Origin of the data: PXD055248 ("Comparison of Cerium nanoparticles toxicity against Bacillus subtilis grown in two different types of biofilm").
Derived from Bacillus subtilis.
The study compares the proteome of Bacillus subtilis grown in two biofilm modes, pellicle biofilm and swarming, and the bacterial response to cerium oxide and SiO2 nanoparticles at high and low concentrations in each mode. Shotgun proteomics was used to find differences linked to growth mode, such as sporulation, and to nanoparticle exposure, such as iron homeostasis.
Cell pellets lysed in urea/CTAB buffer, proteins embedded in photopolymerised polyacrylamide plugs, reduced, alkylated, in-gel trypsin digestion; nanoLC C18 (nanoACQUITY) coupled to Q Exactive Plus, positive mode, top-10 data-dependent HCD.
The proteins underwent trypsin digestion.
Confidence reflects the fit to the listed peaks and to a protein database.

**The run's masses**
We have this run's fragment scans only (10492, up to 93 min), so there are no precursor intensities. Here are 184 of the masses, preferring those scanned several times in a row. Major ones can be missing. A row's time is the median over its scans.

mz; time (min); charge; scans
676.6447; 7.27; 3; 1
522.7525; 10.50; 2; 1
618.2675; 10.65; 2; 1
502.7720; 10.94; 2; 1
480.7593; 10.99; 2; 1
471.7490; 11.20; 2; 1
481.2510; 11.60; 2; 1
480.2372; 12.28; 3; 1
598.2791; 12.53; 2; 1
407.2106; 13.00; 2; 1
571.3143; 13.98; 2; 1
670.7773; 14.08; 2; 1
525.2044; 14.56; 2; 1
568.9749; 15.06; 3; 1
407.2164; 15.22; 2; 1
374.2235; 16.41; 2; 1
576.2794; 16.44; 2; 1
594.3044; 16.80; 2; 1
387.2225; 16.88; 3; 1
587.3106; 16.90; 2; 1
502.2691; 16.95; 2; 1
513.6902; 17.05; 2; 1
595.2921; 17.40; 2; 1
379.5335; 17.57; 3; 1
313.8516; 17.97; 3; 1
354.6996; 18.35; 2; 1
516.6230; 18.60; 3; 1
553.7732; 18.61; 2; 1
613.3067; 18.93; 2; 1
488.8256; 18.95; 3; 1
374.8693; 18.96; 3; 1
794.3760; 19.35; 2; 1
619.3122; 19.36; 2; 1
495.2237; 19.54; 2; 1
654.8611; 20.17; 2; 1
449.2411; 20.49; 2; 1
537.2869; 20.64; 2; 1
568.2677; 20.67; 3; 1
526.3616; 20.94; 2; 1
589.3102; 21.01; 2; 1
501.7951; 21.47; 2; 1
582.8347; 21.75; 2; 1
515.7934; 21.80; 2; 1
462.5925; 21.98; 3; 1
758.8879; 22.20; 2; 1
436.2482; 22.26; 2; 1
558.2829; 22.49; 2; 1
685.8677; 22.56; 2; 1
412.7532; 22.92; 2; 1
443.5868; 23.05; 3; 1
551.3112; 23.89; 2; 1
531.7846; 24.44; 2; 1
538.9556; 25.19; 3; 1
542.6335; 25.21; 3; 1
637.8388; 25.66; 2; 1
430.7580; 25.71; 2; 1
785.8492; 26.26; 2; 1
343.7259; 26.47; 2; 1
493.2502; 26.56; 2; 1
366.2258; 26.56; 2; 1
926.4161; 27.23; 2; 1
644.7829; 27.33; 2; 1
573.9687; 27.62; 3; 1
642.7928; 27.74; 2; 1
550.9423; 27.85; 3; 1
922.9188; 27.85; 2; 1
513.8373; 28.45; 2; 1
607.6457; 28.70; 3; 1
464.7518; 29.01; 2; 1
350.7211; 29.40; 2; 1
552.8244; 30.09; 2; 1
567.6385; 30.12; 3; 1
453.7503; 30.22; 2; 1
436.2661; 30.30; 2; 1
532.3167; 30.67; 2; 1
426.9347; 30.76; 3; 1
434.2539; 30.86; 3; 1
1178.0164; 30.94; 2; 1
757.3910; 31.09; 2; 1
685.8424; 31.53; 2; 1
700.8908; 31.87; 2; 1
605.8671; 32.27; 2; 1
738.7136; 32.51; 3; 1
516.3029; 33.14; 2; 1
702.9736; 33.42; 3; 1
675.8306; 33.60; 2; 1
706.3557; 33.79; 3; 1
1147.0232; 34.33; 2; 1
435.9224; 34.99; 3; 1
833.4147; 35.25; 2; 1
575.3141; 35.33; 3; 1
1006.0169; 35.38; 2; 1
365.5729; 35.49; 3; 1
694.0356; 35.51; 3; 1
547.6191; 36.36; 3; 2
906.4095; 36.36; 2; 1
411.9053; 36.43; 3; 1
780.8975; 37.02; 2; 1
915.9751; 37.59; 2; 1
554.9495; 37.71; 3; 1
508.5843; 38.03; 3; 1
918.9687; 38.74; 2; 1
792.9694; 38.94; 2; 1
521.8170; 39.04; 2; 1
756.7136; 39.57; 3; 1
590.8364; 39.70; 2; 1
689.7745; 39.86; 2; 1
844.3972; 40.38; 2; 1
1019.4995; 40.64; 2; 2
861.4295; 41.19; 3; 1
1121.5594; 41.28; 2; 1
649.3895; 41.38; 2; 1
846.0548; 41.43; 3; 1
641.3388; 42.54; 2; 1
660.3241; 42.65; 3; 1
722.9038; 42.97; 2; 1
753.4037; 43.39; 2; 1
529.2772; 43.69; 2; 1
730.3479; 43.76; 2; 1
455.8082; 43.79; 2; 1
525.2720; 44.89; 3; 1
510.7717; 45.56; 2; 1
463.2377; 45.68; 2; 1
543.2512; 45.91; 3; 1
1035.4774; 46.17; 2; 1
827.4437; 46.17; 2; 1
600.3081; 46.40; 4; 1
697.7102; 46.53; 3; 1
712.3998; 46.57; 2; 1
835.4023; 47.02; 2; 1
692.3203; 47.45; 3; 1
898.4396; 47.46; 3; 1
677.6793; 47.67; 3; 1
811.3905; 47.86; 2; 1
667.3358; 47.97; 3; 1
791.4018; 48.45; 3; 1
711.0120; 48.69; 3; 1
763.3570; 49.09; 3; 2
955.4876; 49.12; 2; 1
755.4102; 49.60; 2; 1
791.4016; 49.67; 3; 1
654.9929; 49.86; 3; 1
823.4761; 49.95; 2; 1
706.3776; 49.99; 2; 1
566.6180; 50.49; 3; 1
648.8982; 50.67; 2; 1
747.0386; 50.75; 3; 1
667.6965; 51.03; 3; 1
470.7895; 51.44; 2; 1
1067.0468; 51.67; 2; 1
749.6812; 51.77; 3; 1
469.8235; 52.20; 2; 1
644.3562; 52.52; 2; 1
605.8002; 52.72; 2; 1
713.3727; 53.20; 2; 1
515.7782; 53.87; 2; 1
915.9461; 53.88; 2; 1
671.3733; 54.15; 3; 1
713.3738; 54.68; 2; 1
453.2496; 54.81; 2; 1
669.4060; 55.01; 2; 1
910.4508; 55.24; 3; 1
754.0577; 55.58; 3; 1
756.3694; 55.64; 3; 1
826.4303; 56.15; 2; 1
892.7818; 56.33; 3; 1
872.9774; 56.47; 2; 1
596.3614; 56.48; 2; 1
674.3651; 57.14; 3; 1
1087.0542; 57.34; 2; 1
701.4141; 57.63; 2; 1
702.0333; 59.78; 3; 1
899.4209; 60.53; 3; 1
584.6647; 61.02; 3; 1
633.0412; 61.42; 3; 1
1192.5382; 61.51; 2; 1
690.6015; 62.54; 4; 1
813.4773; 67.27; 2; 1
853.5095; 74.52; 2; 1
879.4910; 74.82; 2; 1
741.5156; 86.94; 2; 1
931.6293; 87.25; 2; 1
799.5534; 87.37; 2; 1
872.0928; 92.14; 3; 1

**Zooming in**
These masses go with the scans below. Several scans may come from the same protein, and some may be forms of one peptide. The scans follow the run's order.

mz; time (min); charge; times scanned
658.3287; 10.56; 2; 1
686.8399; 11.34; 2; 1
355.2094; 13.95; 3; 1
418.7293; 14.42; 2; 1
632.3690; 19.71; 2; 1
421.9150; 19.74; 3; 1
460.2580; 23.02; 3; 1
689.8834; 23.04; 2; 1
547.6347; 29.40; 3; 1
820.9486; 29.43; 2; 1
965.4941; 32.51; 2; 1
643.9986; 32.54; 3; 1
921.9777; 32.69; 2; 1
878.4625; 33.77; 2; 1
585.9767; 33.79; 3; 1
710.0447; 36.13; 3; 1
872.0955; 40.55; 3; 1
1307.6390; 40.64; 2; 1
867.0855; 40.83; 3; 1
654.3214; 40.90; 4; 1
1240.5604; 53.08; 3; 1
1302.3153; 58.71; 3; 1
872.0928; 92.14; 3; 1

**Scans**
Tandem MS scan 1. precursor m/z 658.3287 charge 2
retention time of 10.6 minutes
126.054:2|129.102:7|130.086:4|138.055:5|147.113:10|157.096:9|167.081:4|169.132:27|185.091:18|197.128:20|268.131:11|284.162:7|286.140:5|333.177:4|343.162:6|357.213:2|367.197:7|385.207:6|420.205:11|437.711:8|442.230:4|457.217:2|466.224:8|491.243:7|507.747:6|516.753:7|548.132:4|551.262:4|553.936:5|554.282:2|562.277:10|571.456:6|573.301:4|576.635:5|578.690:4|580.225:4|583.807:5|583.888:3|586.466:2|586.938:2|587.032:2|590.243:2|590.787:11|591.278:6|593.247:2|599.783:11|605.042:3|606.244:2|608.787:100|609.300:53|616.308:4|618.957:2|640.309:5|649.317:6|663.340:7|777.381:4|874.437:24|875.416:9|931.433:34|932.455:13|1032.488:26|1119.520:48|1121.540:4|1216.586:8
Best hit: VPSTGPNTAASGEK
Match confidence: confident
Explained peaks: 129.102 y_1-H2O, 130.086 y_1-NH3, 147.113 y_1, 157.096 int(PS-CO), 167.081 int(PS-H2O), 169.132 a_2, 185.091 int(PS), 197.128 b_2, 268.131 int(PST-H2O), 284.162 b_3, 286.140 int(PST), 333.177 y_3, 343.162 int(PSTG), 357.213 a_4, 367.197 b_4-H2O, 385.207 b_4, 420.205 y_4, 437.711 y_9++, 442.230 b_5, 457.217 y_10-H2O++, 466.224 y_10++, 491.243 y_5, 507.747 y_11-H2O++, 516.753 y_11++, 551.262 y_12-H2O++, 562.277 y_6, 599.783 y_13-H2O++, 608.787 y_13++, 649.317 parent-H2O++, 663.340 y_7, 777.381 y_8, 874.437 y_9, 931.433 y_10, 1032.488 y_11, 1119.520 y_12, 1216.586 y_13

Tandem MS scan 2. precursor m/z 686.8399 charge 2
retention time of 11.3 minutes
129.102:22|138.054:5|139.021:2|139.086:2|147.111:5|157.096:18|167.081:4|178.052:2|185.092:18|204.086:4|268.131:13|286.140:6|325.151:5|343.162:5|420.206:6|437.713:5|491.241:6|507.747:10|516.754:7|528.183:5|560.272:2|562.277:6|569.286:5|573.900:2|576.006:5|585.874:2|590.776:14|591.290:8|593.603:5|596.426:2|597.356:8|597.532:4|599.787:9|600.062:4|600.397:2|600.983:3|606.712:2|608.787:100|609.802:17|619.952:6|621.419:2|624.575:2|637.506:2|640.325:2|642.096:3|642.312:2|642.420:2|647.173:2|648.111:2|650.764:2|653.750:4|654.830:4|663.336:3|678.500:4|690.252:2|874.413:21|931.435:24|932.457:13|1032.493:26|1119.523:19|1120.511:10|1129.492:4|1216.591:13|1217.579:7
Against scan 1, this peptide measures about 57.02 Da heavier. Recurring here: scan 1's y_7, y_9++, y_10, y_11, y_11++, y_12, y_13 and y_13++.
Best hit: GVPSTGPNTAASGEK
Match confidence: confident
Explained peaks: 129.102 a_2, 139.086 b_2-H2O, 147.111 y_1, 157.096 b_2, 167.081 int(PS-H2O), 185.092 int(PS), 420.206 y_4, 437.713 y_9++, 491.241 y_5, 507.747 y_11-H2O++, 516.754 y_11++, 560.272 y_12++, 562.277 y_6, 599.787 y_13-H2O++, 608.787 y_13++, 663.336 y_7, 874.413 y_9, 931.435 y_10, 1032.493 y_11, 1119.523 y_12, 1216.591 y_13

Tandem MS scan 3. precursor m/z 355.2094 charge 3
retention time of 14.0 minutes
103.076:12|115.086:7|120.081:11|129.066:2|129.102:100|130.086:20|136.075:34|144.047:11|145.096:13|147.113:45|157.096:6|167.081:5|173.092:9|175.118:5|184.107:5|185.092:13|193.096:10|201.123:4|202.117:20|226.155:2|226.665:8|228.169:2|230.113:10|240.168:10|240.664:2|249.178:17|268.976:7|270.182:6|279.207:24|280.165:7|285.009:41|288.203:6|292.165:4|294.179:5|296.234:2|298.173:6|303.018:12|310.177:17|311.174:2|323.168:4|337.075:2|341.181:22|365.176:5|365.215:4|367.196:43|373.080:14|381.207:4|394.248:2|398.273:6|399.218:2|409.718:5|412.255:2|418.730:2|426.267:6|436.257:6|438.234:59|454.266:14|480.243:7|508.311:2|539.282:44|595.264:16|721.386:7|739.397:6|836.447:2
Best hit: VKPSITAGYK
Match confidence: confident
Explained peaks: 129.102 y_1-H2O, 130.086 y_1-NH3, 136.075 immonium Y, 147.113 y_1, 228.169 b_2, 230.113 int(TAG), 280.165 int(PSI-H2O), 292.165 y_2-H2O, 298.173 int(PSI), 310.177 y_2, 367.196 y_3, 394.248 b_4-H2O, 409.718 y_8-H2O++, 412.255 b_4, 418.730 y_8++, 438.234 y_4, 508.311 b_5-NH3, 539.282 y_5, 721.386 y_7-H2O, 739.397 y_7, 836.447 y_8

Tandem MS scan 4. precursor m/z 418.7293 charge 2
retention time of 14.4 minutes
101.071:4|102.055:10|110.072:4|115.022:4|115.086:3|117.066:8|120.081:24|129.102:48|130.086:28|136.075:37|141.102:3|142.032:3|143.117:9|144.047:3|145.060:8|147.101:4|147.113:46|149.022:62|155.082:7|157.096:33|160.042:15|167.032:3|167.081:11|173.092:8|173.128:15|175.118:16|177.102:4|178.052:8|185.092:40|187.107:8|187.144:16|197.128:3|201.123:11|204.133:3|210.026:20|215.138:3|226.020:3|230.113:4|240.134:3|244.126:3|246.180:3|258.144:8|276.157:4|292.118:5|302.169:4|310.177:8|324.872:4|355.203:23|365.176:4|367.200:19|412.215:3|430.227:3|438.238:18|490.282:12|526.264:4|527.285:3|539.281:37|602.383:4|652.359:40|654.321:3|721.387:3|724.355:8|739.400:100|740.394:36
Relative to scan 3, the neutral mass is about 227.16 Da lighter. Recurring here: that scan's y_1, y_2, y_3, y_4, y_5 and y_7. Moved by the same mass: that scan's b_4 to 185.092 (b_2 here).
Best hit: PSITAGYK
Match confidence: confident
Explained peaks: 129.102 y_1-H2O, 130.086 y_1-NH3, 136.075 immonium Y, 147.113 y_1, 155.082 int(TA-H2O), 157.096 a_2, 167.081 b_2-H2O, 173.092 int(TA), 173.128 int(SI-CO), 185.092 b_2, 187.144 int(IT-CO), 197.128 int(IT-H2O), 201.123 int(SI), 215.138 int(IT), 230.113 int(TAG), 310.177 y_2, 367.200 y_3, 438.238 y_4, 527.285 b_6, 539.281 y_5, 652.359 y_6, 721.387 y_7-H2O, 739.400 y_7

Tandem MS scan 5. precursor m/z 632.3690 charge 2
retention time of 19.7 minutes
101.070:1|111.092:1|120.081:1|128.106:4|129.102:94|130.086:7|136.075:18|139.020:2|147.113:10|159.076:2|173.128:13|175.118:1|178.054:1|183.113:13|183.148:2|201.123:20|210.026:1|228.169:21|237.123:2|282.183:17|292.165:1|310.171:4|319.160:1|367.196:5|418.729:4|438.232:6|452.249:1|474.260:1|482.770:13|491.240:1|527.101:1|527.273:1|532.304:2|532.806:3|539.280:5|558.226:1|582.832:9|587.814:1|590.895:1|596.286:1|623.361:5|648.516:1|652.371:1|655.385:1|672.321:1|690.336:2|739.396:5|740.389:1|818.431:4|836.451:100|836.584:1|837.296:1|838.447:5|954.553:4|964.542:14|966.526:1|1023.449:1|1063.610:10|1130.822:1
Compared with scan 3, the neutral mass is about 200.12 Da heavier. Shared peaks include that scan's y_1, y_2, y_3, y_4, y_5, y_7, y_8 and y_8++.
Best hit: VTVKPSITAGYK
Match confidence: confident
Explained peaks: 129.102 y_1-H2O, 130.086 y_1-NH3, 136.075 immonium Y, 147.113 y_1, 173.128 a_2, 183.113 b_2-H2O, 201.123 b_2, 228.169 int(VK), 282.183 b_3-H2O, 292.165 y_2-H2O, 310.171 y_2, 367.196 y_3, 418.729 y_8++, 438.232 y_4, 474.260 y_9-NH3++, 482.770 y_9++, 532.304 y_10++, 539.280 y_5, 582.832 y_11++, 623.361 parent-H2O++, 652.371 y_6, 739.396 y_7, 818.431 y_8-H2O, 836.451 y_8, 954.553 b_10, 964.542 y_9, 1063.610 y_10

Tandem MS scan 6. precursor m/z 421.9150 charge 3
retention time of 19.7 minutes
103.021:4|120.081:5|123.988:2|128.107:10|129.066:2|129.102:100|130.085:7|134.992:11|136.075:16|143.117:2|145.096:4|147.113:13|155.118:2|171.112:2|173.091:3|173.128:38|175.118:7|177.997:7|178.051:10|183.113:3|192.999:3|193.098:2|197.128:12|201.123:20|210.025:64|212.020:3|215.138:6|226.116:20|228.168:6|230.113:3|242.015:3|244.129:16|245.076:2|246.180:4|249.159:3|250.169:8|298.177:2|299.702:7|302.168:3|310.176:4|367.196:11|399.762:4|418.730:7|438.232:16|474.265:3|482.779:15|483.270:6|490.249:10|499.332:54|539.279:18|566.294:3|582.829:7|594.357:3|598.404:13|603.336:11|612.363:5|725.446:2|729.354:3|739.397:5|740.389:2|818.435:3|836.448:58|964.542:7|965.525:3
The same neutral mass as scan 5, in a different charge state and at about the same time. Shared peaks include scan 5's y_4, y_5, y_7, y_8, y_8++, y_9, y_9++ and y_11++.
Best hit: VTVKPSITAGYK
Match confidence: confident
Explained peaks: 129.102 y_1-H2O, 130.085 y_1-NH3, 136.075 immonium Y, 147.113 y_1, 173.128 a_2, 183.113 b_2-H2O, 201.123 b_2, 230.113 int(TAG), 298.177 b_6-NH3++, 302.168 int(SIT), 310.176 y_2, 367.196 y_3, 418.730 y_8++, 438.232 y_4, 474.265 y_9-NH3++, 482.779 y_9++, 539.279 y_5, 582.829 y_11++, 594.357 b_6-H2O, 612.363 b_6, 725.446 b_7, 739.397 y_7, 818.435 y_8-H2O, 836.448 y_8, 964.542 y_9

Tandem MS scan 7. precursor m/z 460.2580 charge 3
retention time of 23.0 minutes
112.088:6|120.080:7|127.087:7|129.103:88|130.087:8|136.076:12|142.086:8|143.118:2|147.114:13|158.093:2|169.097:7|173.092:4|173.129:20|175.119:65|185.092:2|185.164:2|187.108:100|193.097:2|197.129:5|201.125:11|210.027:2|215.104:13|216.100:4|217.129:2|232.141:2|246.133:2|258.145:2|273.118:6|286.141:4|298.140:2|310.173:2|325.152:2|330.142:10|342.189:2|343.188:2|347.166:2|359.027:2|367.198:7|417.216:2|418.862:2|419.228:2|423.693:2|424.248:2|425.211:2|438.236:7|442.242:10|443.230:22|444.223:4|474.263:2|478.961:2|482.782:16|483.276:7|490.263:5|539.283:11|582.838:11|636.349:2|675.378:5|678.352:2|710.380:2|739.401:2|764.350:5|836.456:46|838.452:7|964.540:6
Compared with scan 5, the neutral mass is about 115.03 Da heavier. Recurring here: that scan's y_3, y_4, y_5, y_7, y_8, y_9, y_9++ and y_11++.
Best hit: DVTVKPSITAGYK
Match confidence: confident
Explained peaks: 129.103 y_1-H2O, 130.087 y_1-NH3, 136.076 immonium Y, 147.114 y_1, 173.092 int(TA), 173.129 int(VT-CO), 185.092 int(PS), 187.108 a_2, 201.125 int(VT), 215.104 b_2, 298.140 b_3-H2O, 310.173 y_2, 367.198 y_3, 438.236 y_4, 474.263 y_9-NH3++, 482.782 y_9++, 539.283 y_5, 582.838 y_11++, 710.380 b_7-NH3, 739.401 y_7, 836.456 y_8, 964.540 y_9

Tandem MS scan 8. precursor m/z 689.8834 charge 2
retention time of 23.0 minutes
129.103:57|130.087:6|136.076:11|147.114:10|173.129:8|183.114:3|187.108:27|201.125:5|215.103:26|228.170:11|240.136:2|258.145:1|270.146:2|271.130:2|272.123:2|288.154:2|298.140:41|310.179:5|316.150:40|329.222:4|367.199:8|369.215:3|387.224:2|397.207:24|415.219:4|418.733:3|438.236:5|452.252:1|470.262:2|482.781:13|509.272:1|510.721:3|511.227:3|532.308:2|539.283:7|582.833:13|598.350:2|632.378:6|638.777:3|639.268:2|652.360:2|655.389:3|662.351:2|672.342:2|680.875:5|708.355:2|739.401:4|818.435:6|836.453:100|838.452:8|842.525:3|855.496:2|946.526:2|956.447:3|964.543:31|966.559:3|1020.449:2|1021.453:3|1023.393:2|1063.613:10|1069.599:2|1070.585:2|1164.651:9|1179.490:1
The same neutral mass as scan 7, in a different charge state and at about the same time. Shared peaks include scan 7's y_3, y_4, y_5, y_7, y_8, y_9, y_9++ and y_11++.
Best hit: DVTVKPSITAGYK
Match confidence: confident
Explained peaks: 129.103 y_1-H2O, 130.087 y_1-NH3, 136.076 immonium Y, 147.114 y_1, 173.129 int(VT-CO), 183.114 int(VT-H2O), 187.108 a_2, 201.125 int(VT), 215.103 b_2, 228.170 int(VK), 288.154 a_3, 298.140 b_3-H2O, 310.179 y_2, 316.150 b_3, 329.222 int(TVK), 367.199 y_3, 387.224 a_4, 397.207 b_4-H2O, 415.219 b_4, 418.733 y_8++, 438.236 y_4, 470.262 int(PSITA), 482.781 y_9++, 532.308 y_10++, 539.283 y_5, 582.833 y_11++, 632.378 y_12++, 652.360 y_6, 680.875 parent-H2O++, 739.401 y_7, 818.435 y_8-H2O, 836.453 y_8, 946.526 y_9-H2O, 964.543 y_9, 1063.613 y_10, 1069.599 b_11, 1164.651 y_11

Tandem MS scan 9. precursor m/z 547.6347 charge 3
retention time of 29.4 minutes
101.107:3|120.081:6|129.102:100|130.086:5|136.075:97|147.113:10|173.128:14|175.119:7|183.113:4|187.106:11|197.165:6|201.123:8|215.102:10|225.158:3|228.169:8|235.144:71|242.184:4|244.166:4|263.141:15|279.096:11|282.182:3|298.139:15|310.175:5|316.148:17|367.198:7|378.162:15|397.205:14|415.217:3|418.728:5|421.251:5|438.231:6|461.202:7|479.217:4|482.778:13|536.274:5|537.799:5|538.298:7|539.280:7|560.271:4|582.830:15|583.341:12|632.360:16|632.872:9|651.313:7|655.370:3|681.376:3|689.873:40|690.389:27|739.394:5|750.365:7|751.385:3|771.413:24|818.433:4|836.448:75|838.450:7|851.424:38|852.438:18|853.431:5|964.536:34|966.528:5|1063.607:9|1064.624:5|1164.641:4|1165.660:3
Compared with scan 8, the neutral mass is about 262.13 Da heavier. The peaks in common include scan 8's y_7, y_8, y_8++, y_9, y_9++, y_10, y_11 and y_11++.
Best hit: VYDVTVKPSITAGYK
Match confidence: confident
Explained peaks: 101.107 immonium K, 129.102 y_1-H2O, 130.086 y_1-NH3, 136.075 immonium Y, 147.113 y_1, 173.128 int(VT-CO), 183.113 int(VT-H2O), 187.106 int(DV-CO), 201.123 int(VT), 215.102 int(DV), 228.169 int(VK), 235.144 a_2, 263.141 b_2, 279.096 int(YD), 298.139 int(DVT-H2O), 310.175 y_2, 316.148 int(DVT), 367.198 y_3, 378.162 b_3, 415.217 int(DVTV), 418.728 y_8++, 438.231 y_4, 482.778 y_9++, 539.280 y_5, 560.271 b_5-H2O, 582.830 y_11++, 632.360 y_12++, 681.376 y_13-NH3++, 689.873 y_13++, 739.394 y_7, 771.413 y_14++, 818.433 y_8-H2O, 836.448 y_8, 964.536 y_9, 1063.607 y_10, 1164.641 y_11

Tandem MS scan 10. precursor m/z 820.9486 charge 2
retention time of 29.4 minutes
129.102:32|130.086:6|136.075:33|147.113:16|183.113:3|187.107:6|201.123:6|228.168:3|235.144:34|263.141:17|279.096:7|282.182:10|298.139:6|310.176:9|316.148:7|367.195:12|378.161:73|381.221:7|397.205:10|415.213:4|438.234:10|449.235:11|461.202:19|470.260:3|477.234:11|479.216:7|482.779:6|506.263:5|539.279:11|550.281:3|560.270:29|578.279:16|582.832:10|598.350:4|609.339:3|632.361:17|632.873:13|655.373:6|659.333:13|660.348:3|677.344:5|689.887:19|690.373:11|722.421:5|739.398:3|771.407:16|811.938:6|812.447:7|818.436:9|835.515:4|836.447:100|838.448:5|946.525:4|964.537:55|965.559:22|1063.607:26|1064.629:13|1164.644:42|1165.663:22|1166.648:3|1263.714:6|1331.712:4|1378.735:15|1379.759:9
The same neutral mass as scan 9, at another charge and at about the same time. The peaks in common include scan 9's y_9, y_9++, y_10, y_11, y_11++, y_12++, y_13++ and y_14++.
Best hit: VYDVTVKPSITAGYK
Match confidence: confident
Explained peaks: 129.102 y_1-H2O, 130.086 y_1-NH3, 136.075 immonium Y, 147.113 y_1, 183.113 int(VT-H2O), 201.123 int(VT), 228.168 int(VK), 235.144 a_2, 263.141 b_2, 279.096 int(YD), 298.139 int(DVT-H2O), 310.176 y_2, 316.148 int(DVT), 367.195 y_3, 378.161 b_3, 415.213 int(DVTV), 438.234 y_4, 449.235 a_4, 470.260 int(PSITA), 477.234 b_4, 482.779 y_9++, 539.279 y_5, 550.281 a_5, 560.270 b_5-H2O, 578.279 b_5, 582.832 y_11++, 632.361 y_12++, 659.333 b_6-H2O, 677.344 b_6, 689.887 y_13++, 739.398 y_7, 771.407 y_14++, 811.938 parent-H2O++, 812.447 parent-NH3++, 818.436 y_8-H2O, 836.447 y_8, 946.525 y_9-H2O, 964.537 y_9, 1063.607 y_10, 1164.644 y_11, 1263.714 y_12, 1331.712 b_13, 1378.735 y_13

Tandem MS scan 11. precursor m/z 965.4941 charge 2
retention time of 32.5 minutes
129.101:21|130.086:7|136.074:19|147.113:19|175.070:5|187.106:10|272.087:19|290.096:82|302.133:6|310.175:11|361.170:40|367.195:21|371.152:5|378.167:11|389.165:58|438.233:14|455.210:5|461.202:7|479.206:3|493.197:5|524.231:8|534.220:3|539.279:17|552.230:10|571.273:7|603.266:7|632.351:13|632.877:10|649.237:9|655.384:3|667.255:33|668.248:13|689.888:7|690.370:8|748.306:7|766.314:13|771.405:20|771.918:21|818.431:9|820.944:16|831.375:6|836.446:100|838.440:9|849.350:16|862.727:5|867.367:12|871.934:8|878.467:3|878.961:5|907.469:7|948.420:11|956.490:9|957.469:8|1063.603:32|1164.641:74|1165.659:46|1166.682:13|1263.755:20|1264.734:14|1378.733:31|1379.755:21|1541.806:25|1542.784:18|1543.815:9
Compared with scan 10, the neutral mass is about 289.09 Da heavier. Shared peaks include that scan's y_4, y_5, y_8, y_10, y_11, y_13, y_13++ and y_14++. Shifted by that mass: that scan's b_2 to 552.230 (b_5 here), b_3 to 667.255 (b_6 here), b_4 to 766.314 (b_7 here), b_5 to 867.367 (b_8 here).
Best hit: SSDVYDVTVKPSITAGYK
Match confidence: confident
Explained peaks: 129.101 y_1-H2O, 130.086 y_1-NH3, 136.074 immonium Y, 147.113 y_1, 175.070 b_2, 272.087 b_3-H2O, 290.096 b_3, 302.133 int(SDV), 310.175 y_2, 361.170 a_4, 367.195 y_3, 371.152 b_4-H2O, 378.167 int(DVY), 389.165 b_4, 438.233 y_4, 524.231 a_5, 534.220 b_5-H2O, 539.279 y_5, 552.230 b_5, 649.237 b_6-H2O, 667.255 b_6, 689.888 y_13++, 748.306 b_7-H2O, 766.314 b_7, 771.405 y_14++, 818.431 y_8-H2O, 820.944 y_15++, 836.446 y_8, 849.350 b_8-H2O, 867.367 b_8, 878.467 y_16++, 878.961 y_16++ isotope, 948.420 b_9-H2O, 956.490 parent-H2O++, 1063.603 y_10, 1164.641 y_11, 1263.755 y_12, 1378.733 y_13, 1541.806 y_14

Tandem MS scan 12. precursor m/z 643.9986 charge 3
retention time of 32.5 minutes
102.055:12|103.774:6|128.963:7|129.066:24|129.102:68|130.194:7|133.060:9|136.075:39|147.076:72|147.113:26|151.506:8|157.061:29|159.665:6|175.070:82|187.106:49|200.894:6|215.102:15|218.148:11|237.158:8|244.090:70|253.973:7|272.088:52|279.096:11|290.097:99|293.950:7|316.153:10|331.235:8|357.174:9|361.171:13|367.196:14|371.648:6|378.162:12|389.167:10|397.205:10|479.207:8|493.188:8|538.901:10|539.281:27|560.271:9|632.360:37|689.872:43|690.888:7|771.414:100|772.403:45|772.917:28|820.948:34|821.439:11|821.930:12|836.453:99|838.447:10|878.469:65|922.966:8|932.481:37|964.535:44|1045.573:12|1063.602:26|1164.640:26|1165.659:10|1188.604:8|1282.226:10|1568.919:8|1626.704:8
The same neutral mass as scan 11, in a different charge state and at about the same time. Shared peaks include scan 11's y_5, y_8, y_10, y_11, y_13++, y_14++, y_15++ and y_16++.
Best hit: SSDVYDVTVKPSITAGYK
Match confidence: confident
Explained peaks: 129.066 int(AG), 129.102 y_1-H2O, 136.075 immonium Y, 147.076 a_2, 147.113 y_1, 157.061 b_2-H2O, 175.070 b_2, 187.106 int(DV-CO), 215.102 int(DV), 272.088 b_3-H2O, 279.096 int(YD), 290.097 b_3, 361.171 a_4, 367.196 y_3, 378.162 int(DVY), 389.167 b_4, 493.188 int(DVYD), 539.281 y_5, 632.360 y_12++, 689.872 y_13++, 771.414 y_14++, 820.948 y_15++, 836.453 y_8, 878.469 y_16++, 964.535 y_9, 1063.602 y_10, 1164.640 y_11

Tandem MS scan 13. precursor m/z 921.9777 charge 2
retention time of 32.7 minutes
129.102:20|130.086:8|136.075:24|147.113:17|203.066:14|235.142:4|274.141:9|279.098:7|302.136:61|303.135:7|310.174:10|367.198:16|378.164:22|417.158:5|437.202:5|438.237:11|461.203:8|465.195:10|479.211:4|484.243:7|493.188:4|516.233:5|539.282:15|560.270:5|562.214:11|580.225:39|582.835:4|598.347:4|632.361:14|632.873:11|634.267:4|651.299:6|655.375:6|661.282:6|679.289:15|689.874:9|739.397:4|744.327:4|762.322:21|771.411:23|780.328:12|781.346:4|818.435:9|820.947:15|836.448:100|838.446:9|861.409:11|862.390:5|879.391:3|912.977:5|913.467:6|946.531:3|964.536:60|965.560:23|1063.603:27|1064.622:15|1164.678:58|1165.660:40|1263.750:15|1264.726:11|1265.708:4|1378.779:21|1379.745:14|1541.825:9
Compared with scan 11, the neutral mass is about 87.03 Da lighter. Shared peaks include that scan's y_5, y_8, y_10, y_12, y_13++, y_14, y_14++ and y_15++. Shifted by that mass: that scan's b_3 to 203.066 (b_2 here), b_4 to 302.136 (b_3 here), b_5 to 465.195 (b_4 here), b_6 to 580.225 (b_5 here), b_7 to 679.289 (b_6 here).
Best hit: SDVYDVTVKPSITAGYK
Match confidence: confident
Explained peaks: 129.102 y_1-H2O, 130.086 y_1-NH3, 136.075 immonium Y, 147.113 y_1, 203.066 b_2, 274.141 a_3, 279.098 int(YD), 302.136 b_3, 310.174 y_2, 367.198 y_3, 378.164 int(DVY), 437.202 a_4, 438.237 y_4, 465.195 b_4, 479.211 int(YDVT), 493.188 int(DVYD), 539.282 y_5, 562.214 b_5-H2O, 580.225 b_5, 582.835 y_11++, 632.361 y_12++, 651.299 a_6, 661.282 b_6-H2O, 679.289 b_6, 689.874 y_13++, 739.397 y_7, 762.322 b_7-H2O, 771.411 y_14++, 780.328 b_7, 818.435 y_8-H2O, 820.947 y_15++, 836.448 y_8, 861.409 b_8-H2O, 912.977 parent-H2O++, 913.467 parent-NH3++, 946.531 y_9-H2O, 964.536 y_9, 1063.603 y_10, 1164.678 y_11, 1263.750 y_12, 1378.779 y_13, 1541.825 y_14

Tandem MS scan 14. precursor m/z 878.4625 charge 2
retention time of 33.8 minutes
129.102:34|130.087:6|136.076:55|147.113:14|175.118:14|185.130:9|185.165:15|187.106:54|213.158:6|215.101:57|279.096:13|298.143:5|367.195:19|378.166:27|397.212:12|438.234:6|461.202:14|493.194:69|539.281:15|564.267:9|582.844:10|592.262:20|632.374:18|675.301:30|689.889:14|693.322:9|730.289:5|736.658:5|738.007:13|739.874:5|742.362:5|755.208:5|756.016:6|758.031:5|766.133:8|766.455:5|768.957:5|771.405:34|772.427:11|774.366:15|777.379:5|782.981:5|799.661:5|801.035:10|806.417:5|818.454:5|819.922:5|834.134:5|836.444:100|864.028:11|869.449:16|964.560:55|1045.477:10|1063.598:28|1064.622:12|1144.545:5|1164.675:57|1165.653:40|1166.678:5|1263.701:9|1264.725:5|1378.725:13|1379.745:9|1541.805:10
Against scan 13, the neutral mass is about 87.03 Da lighter. Shared peaks include that scan's y_8, y_10, y_11, y_11++, y_12++, y_13++, y_14 and y_14++. Shifted by that mass: scan 13's b_3 to 215.101 (b_2 here), b_4 to 378.166 (b_3 here), b_5 to 493.194 (b_4 here), b_6 to 592.262 (b_5 here).
Best hit: DVYDVTVKPSITAGYK
Match confidence: confident
Explained peaks: 129.102 y_1-H2O, 130.087 y_1-NH3, 136.076 immonium Y, 147.113 y_1, 187.106 a_2, 215.101 b_2, 279.096 int(YD), 367.195 y_3, 378.166 b_3, 438.234 y_4, 493.194 b_4, 539.281 y_5, 564.267 a_5, 582.844 y_11++, 592.262 b_5, 632.374 y_12++, 675.301 b_6-H2O, 689.889 y_13++, 693.322 b_6, 771.405 y_14++, 774.366 b_7-H2O, 818.454 y_8-H2O, 836.444 y_8, 869.449 parent-H2O++, 964.560 y_9, 1063.598 y_10, 1164.675 y_11, 1541.805 y_14

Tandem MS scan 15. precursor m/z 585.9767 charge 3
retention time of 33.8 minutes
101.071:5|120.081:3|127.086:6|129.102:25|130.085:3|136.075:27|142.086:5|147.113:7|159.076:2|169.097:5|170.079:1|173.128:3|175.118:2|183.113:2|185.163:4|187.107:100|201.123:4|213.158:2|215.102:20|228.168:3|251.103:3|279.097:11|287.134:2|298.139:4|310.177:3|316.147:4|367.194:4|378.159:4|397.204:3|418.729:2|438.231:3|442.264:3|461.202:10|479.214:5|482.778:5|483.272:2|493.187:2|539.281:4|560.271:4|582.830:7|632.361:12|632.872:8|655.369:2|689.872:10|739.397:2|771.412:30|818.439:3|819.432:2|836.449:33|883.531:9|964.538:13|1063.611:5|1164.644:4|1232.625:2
Same neutral mass as scan 14, in a different charge state and at about the same time. Recurring here: scan 14's y_4, y_5, y_8, y_9, y_10, y_11++, y_12++ and y_14++.
Best hit: DVYDVTVKPSITAGYK
Match confidence: confident
Explained peaks: 129.102 y_1-H2O, 130.085 y_1-NH3, 136.075 immonium Y, 147.113 y_1, 173.128 int(VT-CO), 183.113 int(VT-H2O), 187.107 a_2, 201.123 int(VT), 215.102 b_2, 228.168 int(VK), 251.103 int(YD-CO), 279.097 int(YD), 298.139 int(DVT-H2O), 310.177 y_2, 316.147 int(DVT), 367.194 y_3, 378.159 b_3, 418.729 y_8++, 438.231 y_4, 479.214 int(YDVT), 482.778 y_9++, 493.187 b_4, 539.281 y_5, 582.830 y_11++, 632.361 y_12++, 689.872 y_13++, 739.397 y_7, 771.412 y_14++, 818.439 y_8-H2O, 819.432 y_8-NH3, 836.449 y_8, 964.538 y_9, 1063.611 y_10, 1164.644 y_11

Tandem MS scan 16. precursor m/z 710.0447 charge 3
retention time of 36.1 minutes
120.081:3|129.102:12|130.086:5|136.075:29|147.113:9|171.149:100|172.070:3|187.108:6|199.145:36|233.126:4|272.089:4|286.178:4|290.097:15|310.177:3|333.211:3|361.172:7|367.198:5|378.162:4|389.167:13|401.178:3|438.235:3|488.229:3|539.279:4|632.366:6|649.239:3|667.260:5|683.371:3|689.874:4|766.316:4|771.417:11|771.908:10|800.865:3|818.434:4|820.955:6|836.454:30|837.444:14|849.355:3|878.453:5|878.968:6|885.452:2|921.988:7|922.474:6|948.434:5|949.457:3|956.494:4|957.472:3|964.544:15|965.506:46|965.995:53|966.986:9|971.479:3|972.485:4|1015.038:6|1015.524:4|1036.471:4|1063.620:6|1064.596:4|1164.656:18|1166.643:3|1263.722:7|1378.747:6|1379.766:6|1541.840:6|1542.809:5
Compared with scan 12, the neutral mass is about 198.14 Da heavier. Shared peaks include scan 12's y_9, y_10, y_11, y_12++, y_13++, y_14++, y_15++ and y_16++. Moved by the same mass: scan 12's b_3 to 488.229 (b_5 here).
Best hit: VVSSDVYDVTVKPSITAGYK
Match confidence: confident
Explained peaks: 129.102 y_1-H2O, 130.086 y_1-NH3, 136.075 immonium Y, 147.113 y_1, 171.149 a_2, 187.108 int(VS), 199.145 b_2, 272.089 int(SSD-H2O), 286.178 b_3, 290.097 int(SSD), 310.177 y_2, 367.198 y_3, 389.167 int(VSSD), 438.235 y_4, 488.229 b_5, 539.279 y_5, 632.366 y_12++, 689.874 y_13++, 771.417 y_14++, 818.434 y_8-H2O, 820.955 y_15++, 836.454 y_8, 837.444 b_16-NH3++, 878.453 y_16++, 921.988 y_17++, 956.494 y_18-H2O++, 964.544 y_9, 965.506 y_18++, 1015.038 y_19++, 1063.620 y_10, 1164.656 y_11, 1263.722 y_12, 1378.747 y_13, 1541.840 y_14

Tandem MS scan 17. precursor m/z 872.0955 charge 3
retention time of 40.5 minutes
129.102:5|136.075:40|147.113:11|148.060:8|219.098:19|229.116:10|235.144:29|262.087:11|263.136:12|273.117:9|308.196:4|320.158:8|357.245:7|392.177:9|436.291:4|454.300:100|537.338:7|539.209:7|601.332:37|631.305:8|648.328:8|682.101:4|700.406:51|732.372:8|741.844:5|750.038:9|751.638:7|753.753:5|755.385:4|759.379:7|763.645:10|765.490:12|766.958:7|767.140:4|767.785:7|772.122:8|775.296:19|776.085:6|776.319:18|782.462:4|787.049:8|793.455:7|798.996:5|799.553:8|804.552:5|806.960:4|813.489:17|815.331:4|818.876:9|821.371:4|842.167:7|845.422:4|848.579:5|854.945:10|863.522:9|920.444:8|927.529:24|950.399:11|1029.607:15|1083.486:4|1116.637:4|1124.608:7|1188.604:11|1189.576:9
Best hit: VYGTNLTGNYANSANM[Oxidation]NLVM[Oxidation]PPIK
Match confidence: confident
Explained peaks: 129.102 y_1-H2O, 136.075 immonium Y, 147.113 y_1, 235.144 a_2, 263.136 b_2, 273.117 int(GTN), 308.196 int(PPI), 320.158 b_3, 357.245 y_3, 436.291 y_4-H2O, 454.300 y_4, 537.338 y_5-CH4SO, 601.332 y_5, 631.305 b_6-NH3, 648.328 b_6, 700.406 y_6, 813.489 y_7, 920.444 b_9, 927.529 y_8, 1083.486 b_10, 1124.608 y_10-CH4SO, 1188.604 y_10

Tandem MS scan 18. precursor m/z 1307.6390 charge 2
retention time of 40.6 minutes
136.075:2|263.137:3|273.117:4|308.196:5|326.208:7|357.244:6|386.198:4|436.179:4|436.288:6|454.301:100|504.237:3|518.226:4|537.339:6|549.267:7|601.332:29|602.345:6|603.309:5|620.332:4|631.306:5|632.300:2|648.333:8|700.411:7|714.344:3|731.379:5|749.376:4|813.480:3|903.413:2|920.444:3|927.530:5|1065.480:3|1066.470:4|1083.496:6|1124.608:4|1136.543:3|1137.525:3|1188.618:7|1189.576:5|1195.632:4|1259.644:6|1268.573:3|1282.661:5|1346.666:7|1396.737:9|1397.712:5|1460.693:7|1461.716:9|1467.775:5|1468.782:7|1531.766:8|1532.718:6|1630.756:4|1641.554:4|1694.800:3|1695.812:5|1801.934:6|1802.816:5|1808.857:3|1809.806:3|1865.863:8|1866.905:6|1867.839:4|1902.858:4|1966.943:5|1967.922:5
The same neutral mass as scan 17, at another charge and at about the same time. The peaks in common include that scan's b_10, y_3, y_4, y_5, y_6, y_7, y_8 and y_10.
Best hit: VYGTNLTGNYANSANM[Oxidation]NLVM[Oxidation]PPIK
Match confidence: confident
Explained peaks: 136.075 immonium Y, 263.137 b_2, 273.117 int(GTN), 308.196 int(PPI), 357.244 y_3, 386.198 int(GTNL), 436.179 int(YGTN), 436.288 y_4-H2O, 454.301 y_4, 518.226 b_5-NH3, 537.339 y_5-CH4SO, 601.332 y_5, 620.332 a_6, 631.306 b_6-NH3, 648.333 b_6, 700.411 y_6, 731.379 b_7-H2O, 749.376 b_7, 813.480 y_7, 903.413 b_9-NH3, 920.444 b_9, 927.530 y_8, 1065.480 b_10-H2O, 1066.470 b_10-NH3, 1083.496 b_10, 1124.608 y_10-CH4SO, 1136.543 b_11-H2O, 1137.525 b_11-NH3, 1188.618 y_10, 1259.644 y_11, 1268.573 b_12, 1346.666 y_12, 1460.693 y_13, 1531.766 y_14, 1694.800 y_15, 1695.812 y_15 isotope, 1808.857 y_16, 1865.863 y_17, 1966.943 y_18

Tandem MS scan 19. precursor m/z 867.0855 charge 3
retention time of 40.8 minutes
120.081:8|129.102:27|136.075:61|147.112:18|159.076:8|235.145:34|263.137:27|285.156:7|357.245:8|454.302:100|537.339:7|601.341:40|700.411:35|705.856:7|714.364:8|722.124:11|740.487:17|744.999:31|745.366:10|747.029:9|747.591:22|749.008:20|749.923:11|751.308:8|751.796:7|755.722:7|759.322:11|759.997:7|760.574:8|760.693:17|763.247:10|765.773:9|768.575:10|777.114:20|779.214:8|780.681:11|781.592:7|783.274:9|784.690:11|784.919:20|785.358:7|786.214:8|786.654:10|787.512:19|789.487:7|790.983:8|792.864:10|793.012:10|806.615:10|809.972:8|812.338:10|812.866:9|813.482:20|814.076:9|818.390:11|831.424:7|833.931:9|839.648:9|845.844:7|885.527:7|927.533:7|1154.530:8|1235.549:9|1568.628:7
Best hit: VYGTNLTGNYAN[Deamidated]SANMNLVM[Oxidation]PPIK
Match confidence: doubtful
Could also be: VYGTNLTGNYANSAN[Deamidated]MNLVM[Oxidation]PPIK, doubtful; VYGTN[Deamidated]LTGNYANSANMNLVM[Oxidation]PPIK, doubtful; VYGTNLTGN[Deamidated]YANSANMNLVM[Oxidation]PPIK, doubtful
Explained peaks, taking the likeliest candidate: 129.102 y_1-H2O, 136.075 immonium Y, 147.112 y_1, 235.145 a_2, 263.137 b_2, 357.245 y_3, 454.302 y_4, 537.339 y_5-CH4SO, 601.341 y_5, 700.411 y_6, 714.364 y_13-H2O++, 813.482 y_7, 927.533 y_8, 1154.530 b_11

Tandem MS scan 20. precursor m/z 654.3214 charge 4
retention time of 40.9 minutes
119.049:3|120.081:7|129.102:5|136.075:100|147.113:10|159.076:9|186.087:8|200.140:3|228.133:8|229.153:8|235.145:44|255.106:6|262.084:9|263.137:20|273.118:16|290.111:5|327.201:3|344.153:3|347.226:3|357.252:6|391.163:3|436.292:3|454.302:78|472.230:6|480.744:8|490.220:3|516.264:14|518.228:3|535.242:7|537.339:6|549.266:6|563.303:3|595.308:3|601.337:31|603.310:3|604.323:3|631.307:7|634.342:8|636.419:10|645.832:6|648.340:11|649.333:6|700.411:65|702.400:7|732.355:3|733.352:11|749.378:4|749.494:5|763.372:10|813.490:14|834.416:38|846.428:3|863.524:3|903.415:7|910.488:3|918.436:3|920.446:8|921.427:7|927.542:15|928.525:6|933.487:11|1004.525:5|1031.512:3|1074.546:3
Same neutral mass as scan 18, in a different charge state and at about the same time. Recurring here: that scan's b_7, b_9, y_3, y_4, y_5, y_6, y_7 and y_8.
Best hit: VYGTNLTGNYANSANM[Oxidation]NLVM[Oxidation]PPIK
Match confidence: confident
Explained peaks: 129.102 y_1-H2O, 136.075 immonium Y, 147.113 y_1, 159.076 int(GT), 186.087 int(AN), 200.140 int(NL-CO), 228.133 int(NL), 235.145 a_2, 255.106 int(GTN-H2O), 262.084 int(NM[Oxidation]), 263.137 b_2, 273.118 int(GTN), 327.201 int(NLV), 344.153 int(ANSA), 357.252 y_3, 436.292 y_4-H2O, 454.302 y_4, 518.228 b_5-NH3, 535.242 b_5, 537.339 y_5-CH4SO, 601.337 y_5, 631.307 b_6-NH3, 648.340 b_6, 700.411 y_6, 732.355 b_7-NH3, 749.378 b_7, 749.494 y_7-CH4SO, 813.490 y_7, 903.415 b_9-NH3, 920.446 b_9, 927.542 y_8, 1031.512 y_19-H2O++

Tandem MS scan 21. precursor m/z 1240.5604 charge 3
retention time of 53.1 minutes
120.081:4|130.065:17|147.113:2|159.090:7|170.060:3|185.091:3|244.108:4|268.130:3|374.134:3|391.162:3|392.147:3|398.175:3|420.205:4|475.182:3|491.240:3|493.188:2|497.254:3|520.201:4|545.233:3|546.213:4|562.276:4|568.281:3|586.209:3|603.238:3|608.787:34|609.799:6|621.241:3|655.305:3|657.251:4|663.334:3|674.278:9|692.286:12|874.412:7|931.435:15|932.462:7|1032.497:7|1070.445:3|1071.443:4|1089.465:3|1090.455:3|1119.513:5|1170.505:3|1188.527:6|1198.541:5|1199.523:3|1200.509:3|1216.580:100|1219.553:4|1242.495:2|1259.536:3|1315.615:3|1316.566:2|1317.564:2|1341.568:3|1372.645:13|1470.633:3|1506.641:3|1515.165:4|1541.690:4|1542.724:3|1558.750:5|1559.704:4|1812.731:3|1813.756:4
Compared with scan 2, the neutral mass is about 2346.99 Da heavier. Recurring here: that scan's y_6, y_7, y_9, y_10, y_11, y_12, y_13 and y_13++.
Best hit: QDFETAPGGWVASGTNNNWEWGVPSTGPNTAASGEK
Match confidence: confident
Explained peaks: 120.081 immonium F, 147.113 y_1, 159.090 immonium W, 185.091 int(PS), 244.108 int(GW), 374.134 b_3-NH3, 391.162 b_3, 420.205 y_4, 491.240 y_5, 493.188 int(DFET), 520.201 b_4, 562.276 y_6, 603.238 b_5-H2O, 608.787 y_13++, 621.241 b_5, 663.334 y_7, 674.278 b_6-H2O, 692.286 b_6, 874.412 y_9, 931.435 y_10, 1032.497 y_11, 1071.443 b_10-H2O, 1089.465 b_10, 1119.513 y_12, 1170.505 b_11-H2O, 1188.527 b_11, 1216.580 y_13, 1372.645 y_15, 1541.690 y_31-NH3++, 1558.750 y_16

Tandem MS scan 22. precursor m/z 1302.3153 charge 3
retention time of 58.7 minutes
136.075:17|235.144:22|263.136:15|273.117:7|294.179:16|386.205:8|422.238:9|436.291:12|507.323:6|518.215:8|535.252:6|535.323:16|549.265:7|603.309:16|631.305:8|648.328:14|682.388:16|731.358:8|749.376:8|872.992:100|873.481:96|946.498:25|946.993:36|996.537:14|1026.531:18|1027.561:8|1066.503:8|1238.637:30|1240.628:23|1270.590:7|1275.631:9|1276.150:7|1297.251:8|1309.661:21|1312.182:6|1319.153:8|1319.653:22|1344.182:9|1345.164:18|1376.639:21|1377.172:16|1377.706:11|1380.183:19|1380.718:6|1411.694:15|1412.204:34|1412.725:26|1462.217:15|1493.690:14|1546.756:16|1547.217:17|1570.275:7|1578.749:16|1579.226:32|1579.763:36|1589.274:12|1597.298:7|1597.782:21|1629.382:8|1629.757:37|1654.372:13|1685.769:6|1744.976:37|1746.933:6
Relative to scan 17, this peptide measures about 1290.66 Da heavier. The peaks in common include that scan's b_2 and b_6. Moved by the same mass: that scan's y_4 to 1744.976 (y_16 here).
Best hit: VYGTNLTGNYANSANM[Oxidation]NLVM[Oxidation]PPIKAPDSGSLFLQFK
Match confidence: fairly confident
Explained peaks: 136.075 immonium Y, 235.144 a_2, 263.136 b_2, 273.117 int(GTN), 294.179 y_2, 422.238 y_3, 436.291 int(PPIK), 507.323 int(PPIKA), 518.215 b_5-NH3, 535.252 b_5, 535.323 y_4, 631.305 b_6-NH3, 648.328 b_6, 682.388 y_5, 731.358 b_7-H2O, 749.376 b_7, 872.992 y_16++, 946.498 y_17++, 946.993 y_17++ isotope, 1066.503 b_10-NH3, 1238.637 y_11, 1275.631 y_23++, 1309.661 y_12, 1319.153 y_24++, 1319.653 y_24++ isotope, 1411.694 y_26++, 1412.204 y_26++ isotope, 1546.756 b_30-H2O++, 1547.217 b_30-NH3++, 1570.275 y_29-NH3++, 1578.749 y_29++, 1685.769 b_32++, 1744.976 y_16

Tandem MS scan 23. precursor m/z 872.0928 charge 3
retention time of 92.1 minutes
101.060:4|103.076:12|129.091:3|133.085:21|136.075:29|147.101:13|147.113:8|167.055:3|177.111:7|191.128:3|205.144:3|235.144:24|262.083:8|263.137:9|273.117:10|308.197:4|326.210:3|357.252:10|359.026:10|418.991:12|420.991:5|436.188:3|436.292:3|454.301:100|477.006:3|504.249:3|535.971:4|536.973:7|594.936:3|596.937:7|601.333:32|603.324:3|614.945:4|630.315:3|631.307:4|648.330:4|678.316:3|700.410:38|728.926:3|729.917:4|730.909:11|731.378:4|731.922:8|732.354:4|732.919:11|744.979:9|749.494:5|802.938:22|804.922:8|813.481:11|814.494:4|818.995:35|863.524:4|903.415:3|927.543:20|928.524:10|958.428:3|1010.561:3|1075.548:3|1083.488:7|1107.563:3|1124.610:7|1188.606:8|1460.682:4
The same neutral mass as scan 20, in a different charge state, but 51 min later. The peaks in common include scan 20's b_6, y_1, y_3, y_4, y_5, y_6, y_7 and y_8.
Best hit: VYGTNLTGNYANSANM[Oxidation]NLVM[Oxidation]PPIK
Match confidence: fairly confident
Explained peaks: 136.075 immonium Y, 147.113 y_1, 235.144 a_2, 262.083 int(NM[Oxidation]), 263.137 b_2, 273.117 int(GTN), 308.197 int(PPI), 357.252 y_3, 436.292 y_4-H2O, 454.301 y_4, 601.333 y_5, 630.315 b_6-H2O, 631.307 b_6-NH3, 648.330 b_6, 700.410 y_6, 731.378 b_7-H2O, 732.354 b_7-NH3, 749.494 y_7-CH4SO, 813.481 y_7, 903.415 b_9-NH3, 927.543 y_8, 1010.561 y_9-CH4SO, 1124.610 y_10-CH4SO, 1188.606 y_10

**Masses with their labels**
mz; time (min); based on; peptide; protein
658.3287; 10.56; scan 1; VPSTGPNTAASGEK; bpr
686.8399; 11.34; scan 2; GVPSTGPNTAASGEK; bpr
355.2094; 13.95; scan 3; VKPSITAGYK; bpr
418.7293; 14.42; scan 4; PSITAGYK; bpr
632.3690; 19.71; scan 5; VTVKPSITAGYK; bpr
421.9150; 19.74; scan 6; VTVKPSITAGYK; bpr
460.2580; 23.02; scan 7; DVTVKPSITAGYK; bpr
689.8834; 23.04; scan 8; DVTVKPSITAGYK; bpr
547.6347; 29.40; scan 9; VYDVTVKPSITAGYK; bpr
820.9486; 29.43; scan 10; VYDVTVKPSITAGYK; bpr
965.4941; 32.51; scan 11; SSDVYDVTVKPSITAGYK; bpr
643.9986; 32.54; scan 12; SSDVYDVTVKPSITAGYK; bpr
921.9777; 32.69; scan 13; SDVYDVTVKPSITAGYK; bpr
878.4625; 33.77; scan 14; DVYDVTVKPSITAGYK; bpr
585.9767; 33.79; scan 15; DVYDVTVKPSITAGYK; bpr
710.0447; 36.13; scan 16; VVSSDVYDVTVKPSITAGYK; bpr
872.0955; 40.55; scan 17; VYGTNLTGNYANSANM[Oxidation]NLVM[Oxidation]PPIK; bpr
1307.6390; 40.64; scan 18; VYGTNLTGNYANSANM[Oxidation]NLVM[Oxidation]PPIK; bpr
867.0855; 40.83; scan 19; VYGTNLTGNYAN[Deamidated]SANMNLVM[Oxidation]PPIK (uncertain); bpr
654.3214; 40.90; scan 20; VYGTNLTGNYANSANM[Oxidation]NLVM[Oxidation]PPIK; bpr
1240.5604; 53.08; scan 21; QDFETAPGGWVASGTNNNWEWGVPSTGPNTAASGEK; bpr
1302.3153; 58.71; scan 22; VYGTNLTGNYANSANM[Oxidation]NLVM[Oxidation]PPIKAPDSGSLFLQFK; bpr
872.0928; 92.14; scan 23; VYGTNLTGNYANSANM[Oxidation]NLVM[Oxidation]PPIK; bpr

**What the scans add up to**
- Scans 1, 2, 3, 4, 5, 6, 7, 8, 9, 10, 11, 12, 13, 14, 15, 16, 17, 18, 19, 20, 21, 22 and 23: 14 peptides of Bacillopeptidase F (bpr, P16397). These scans cover residues 620-711 of its 1433 residues.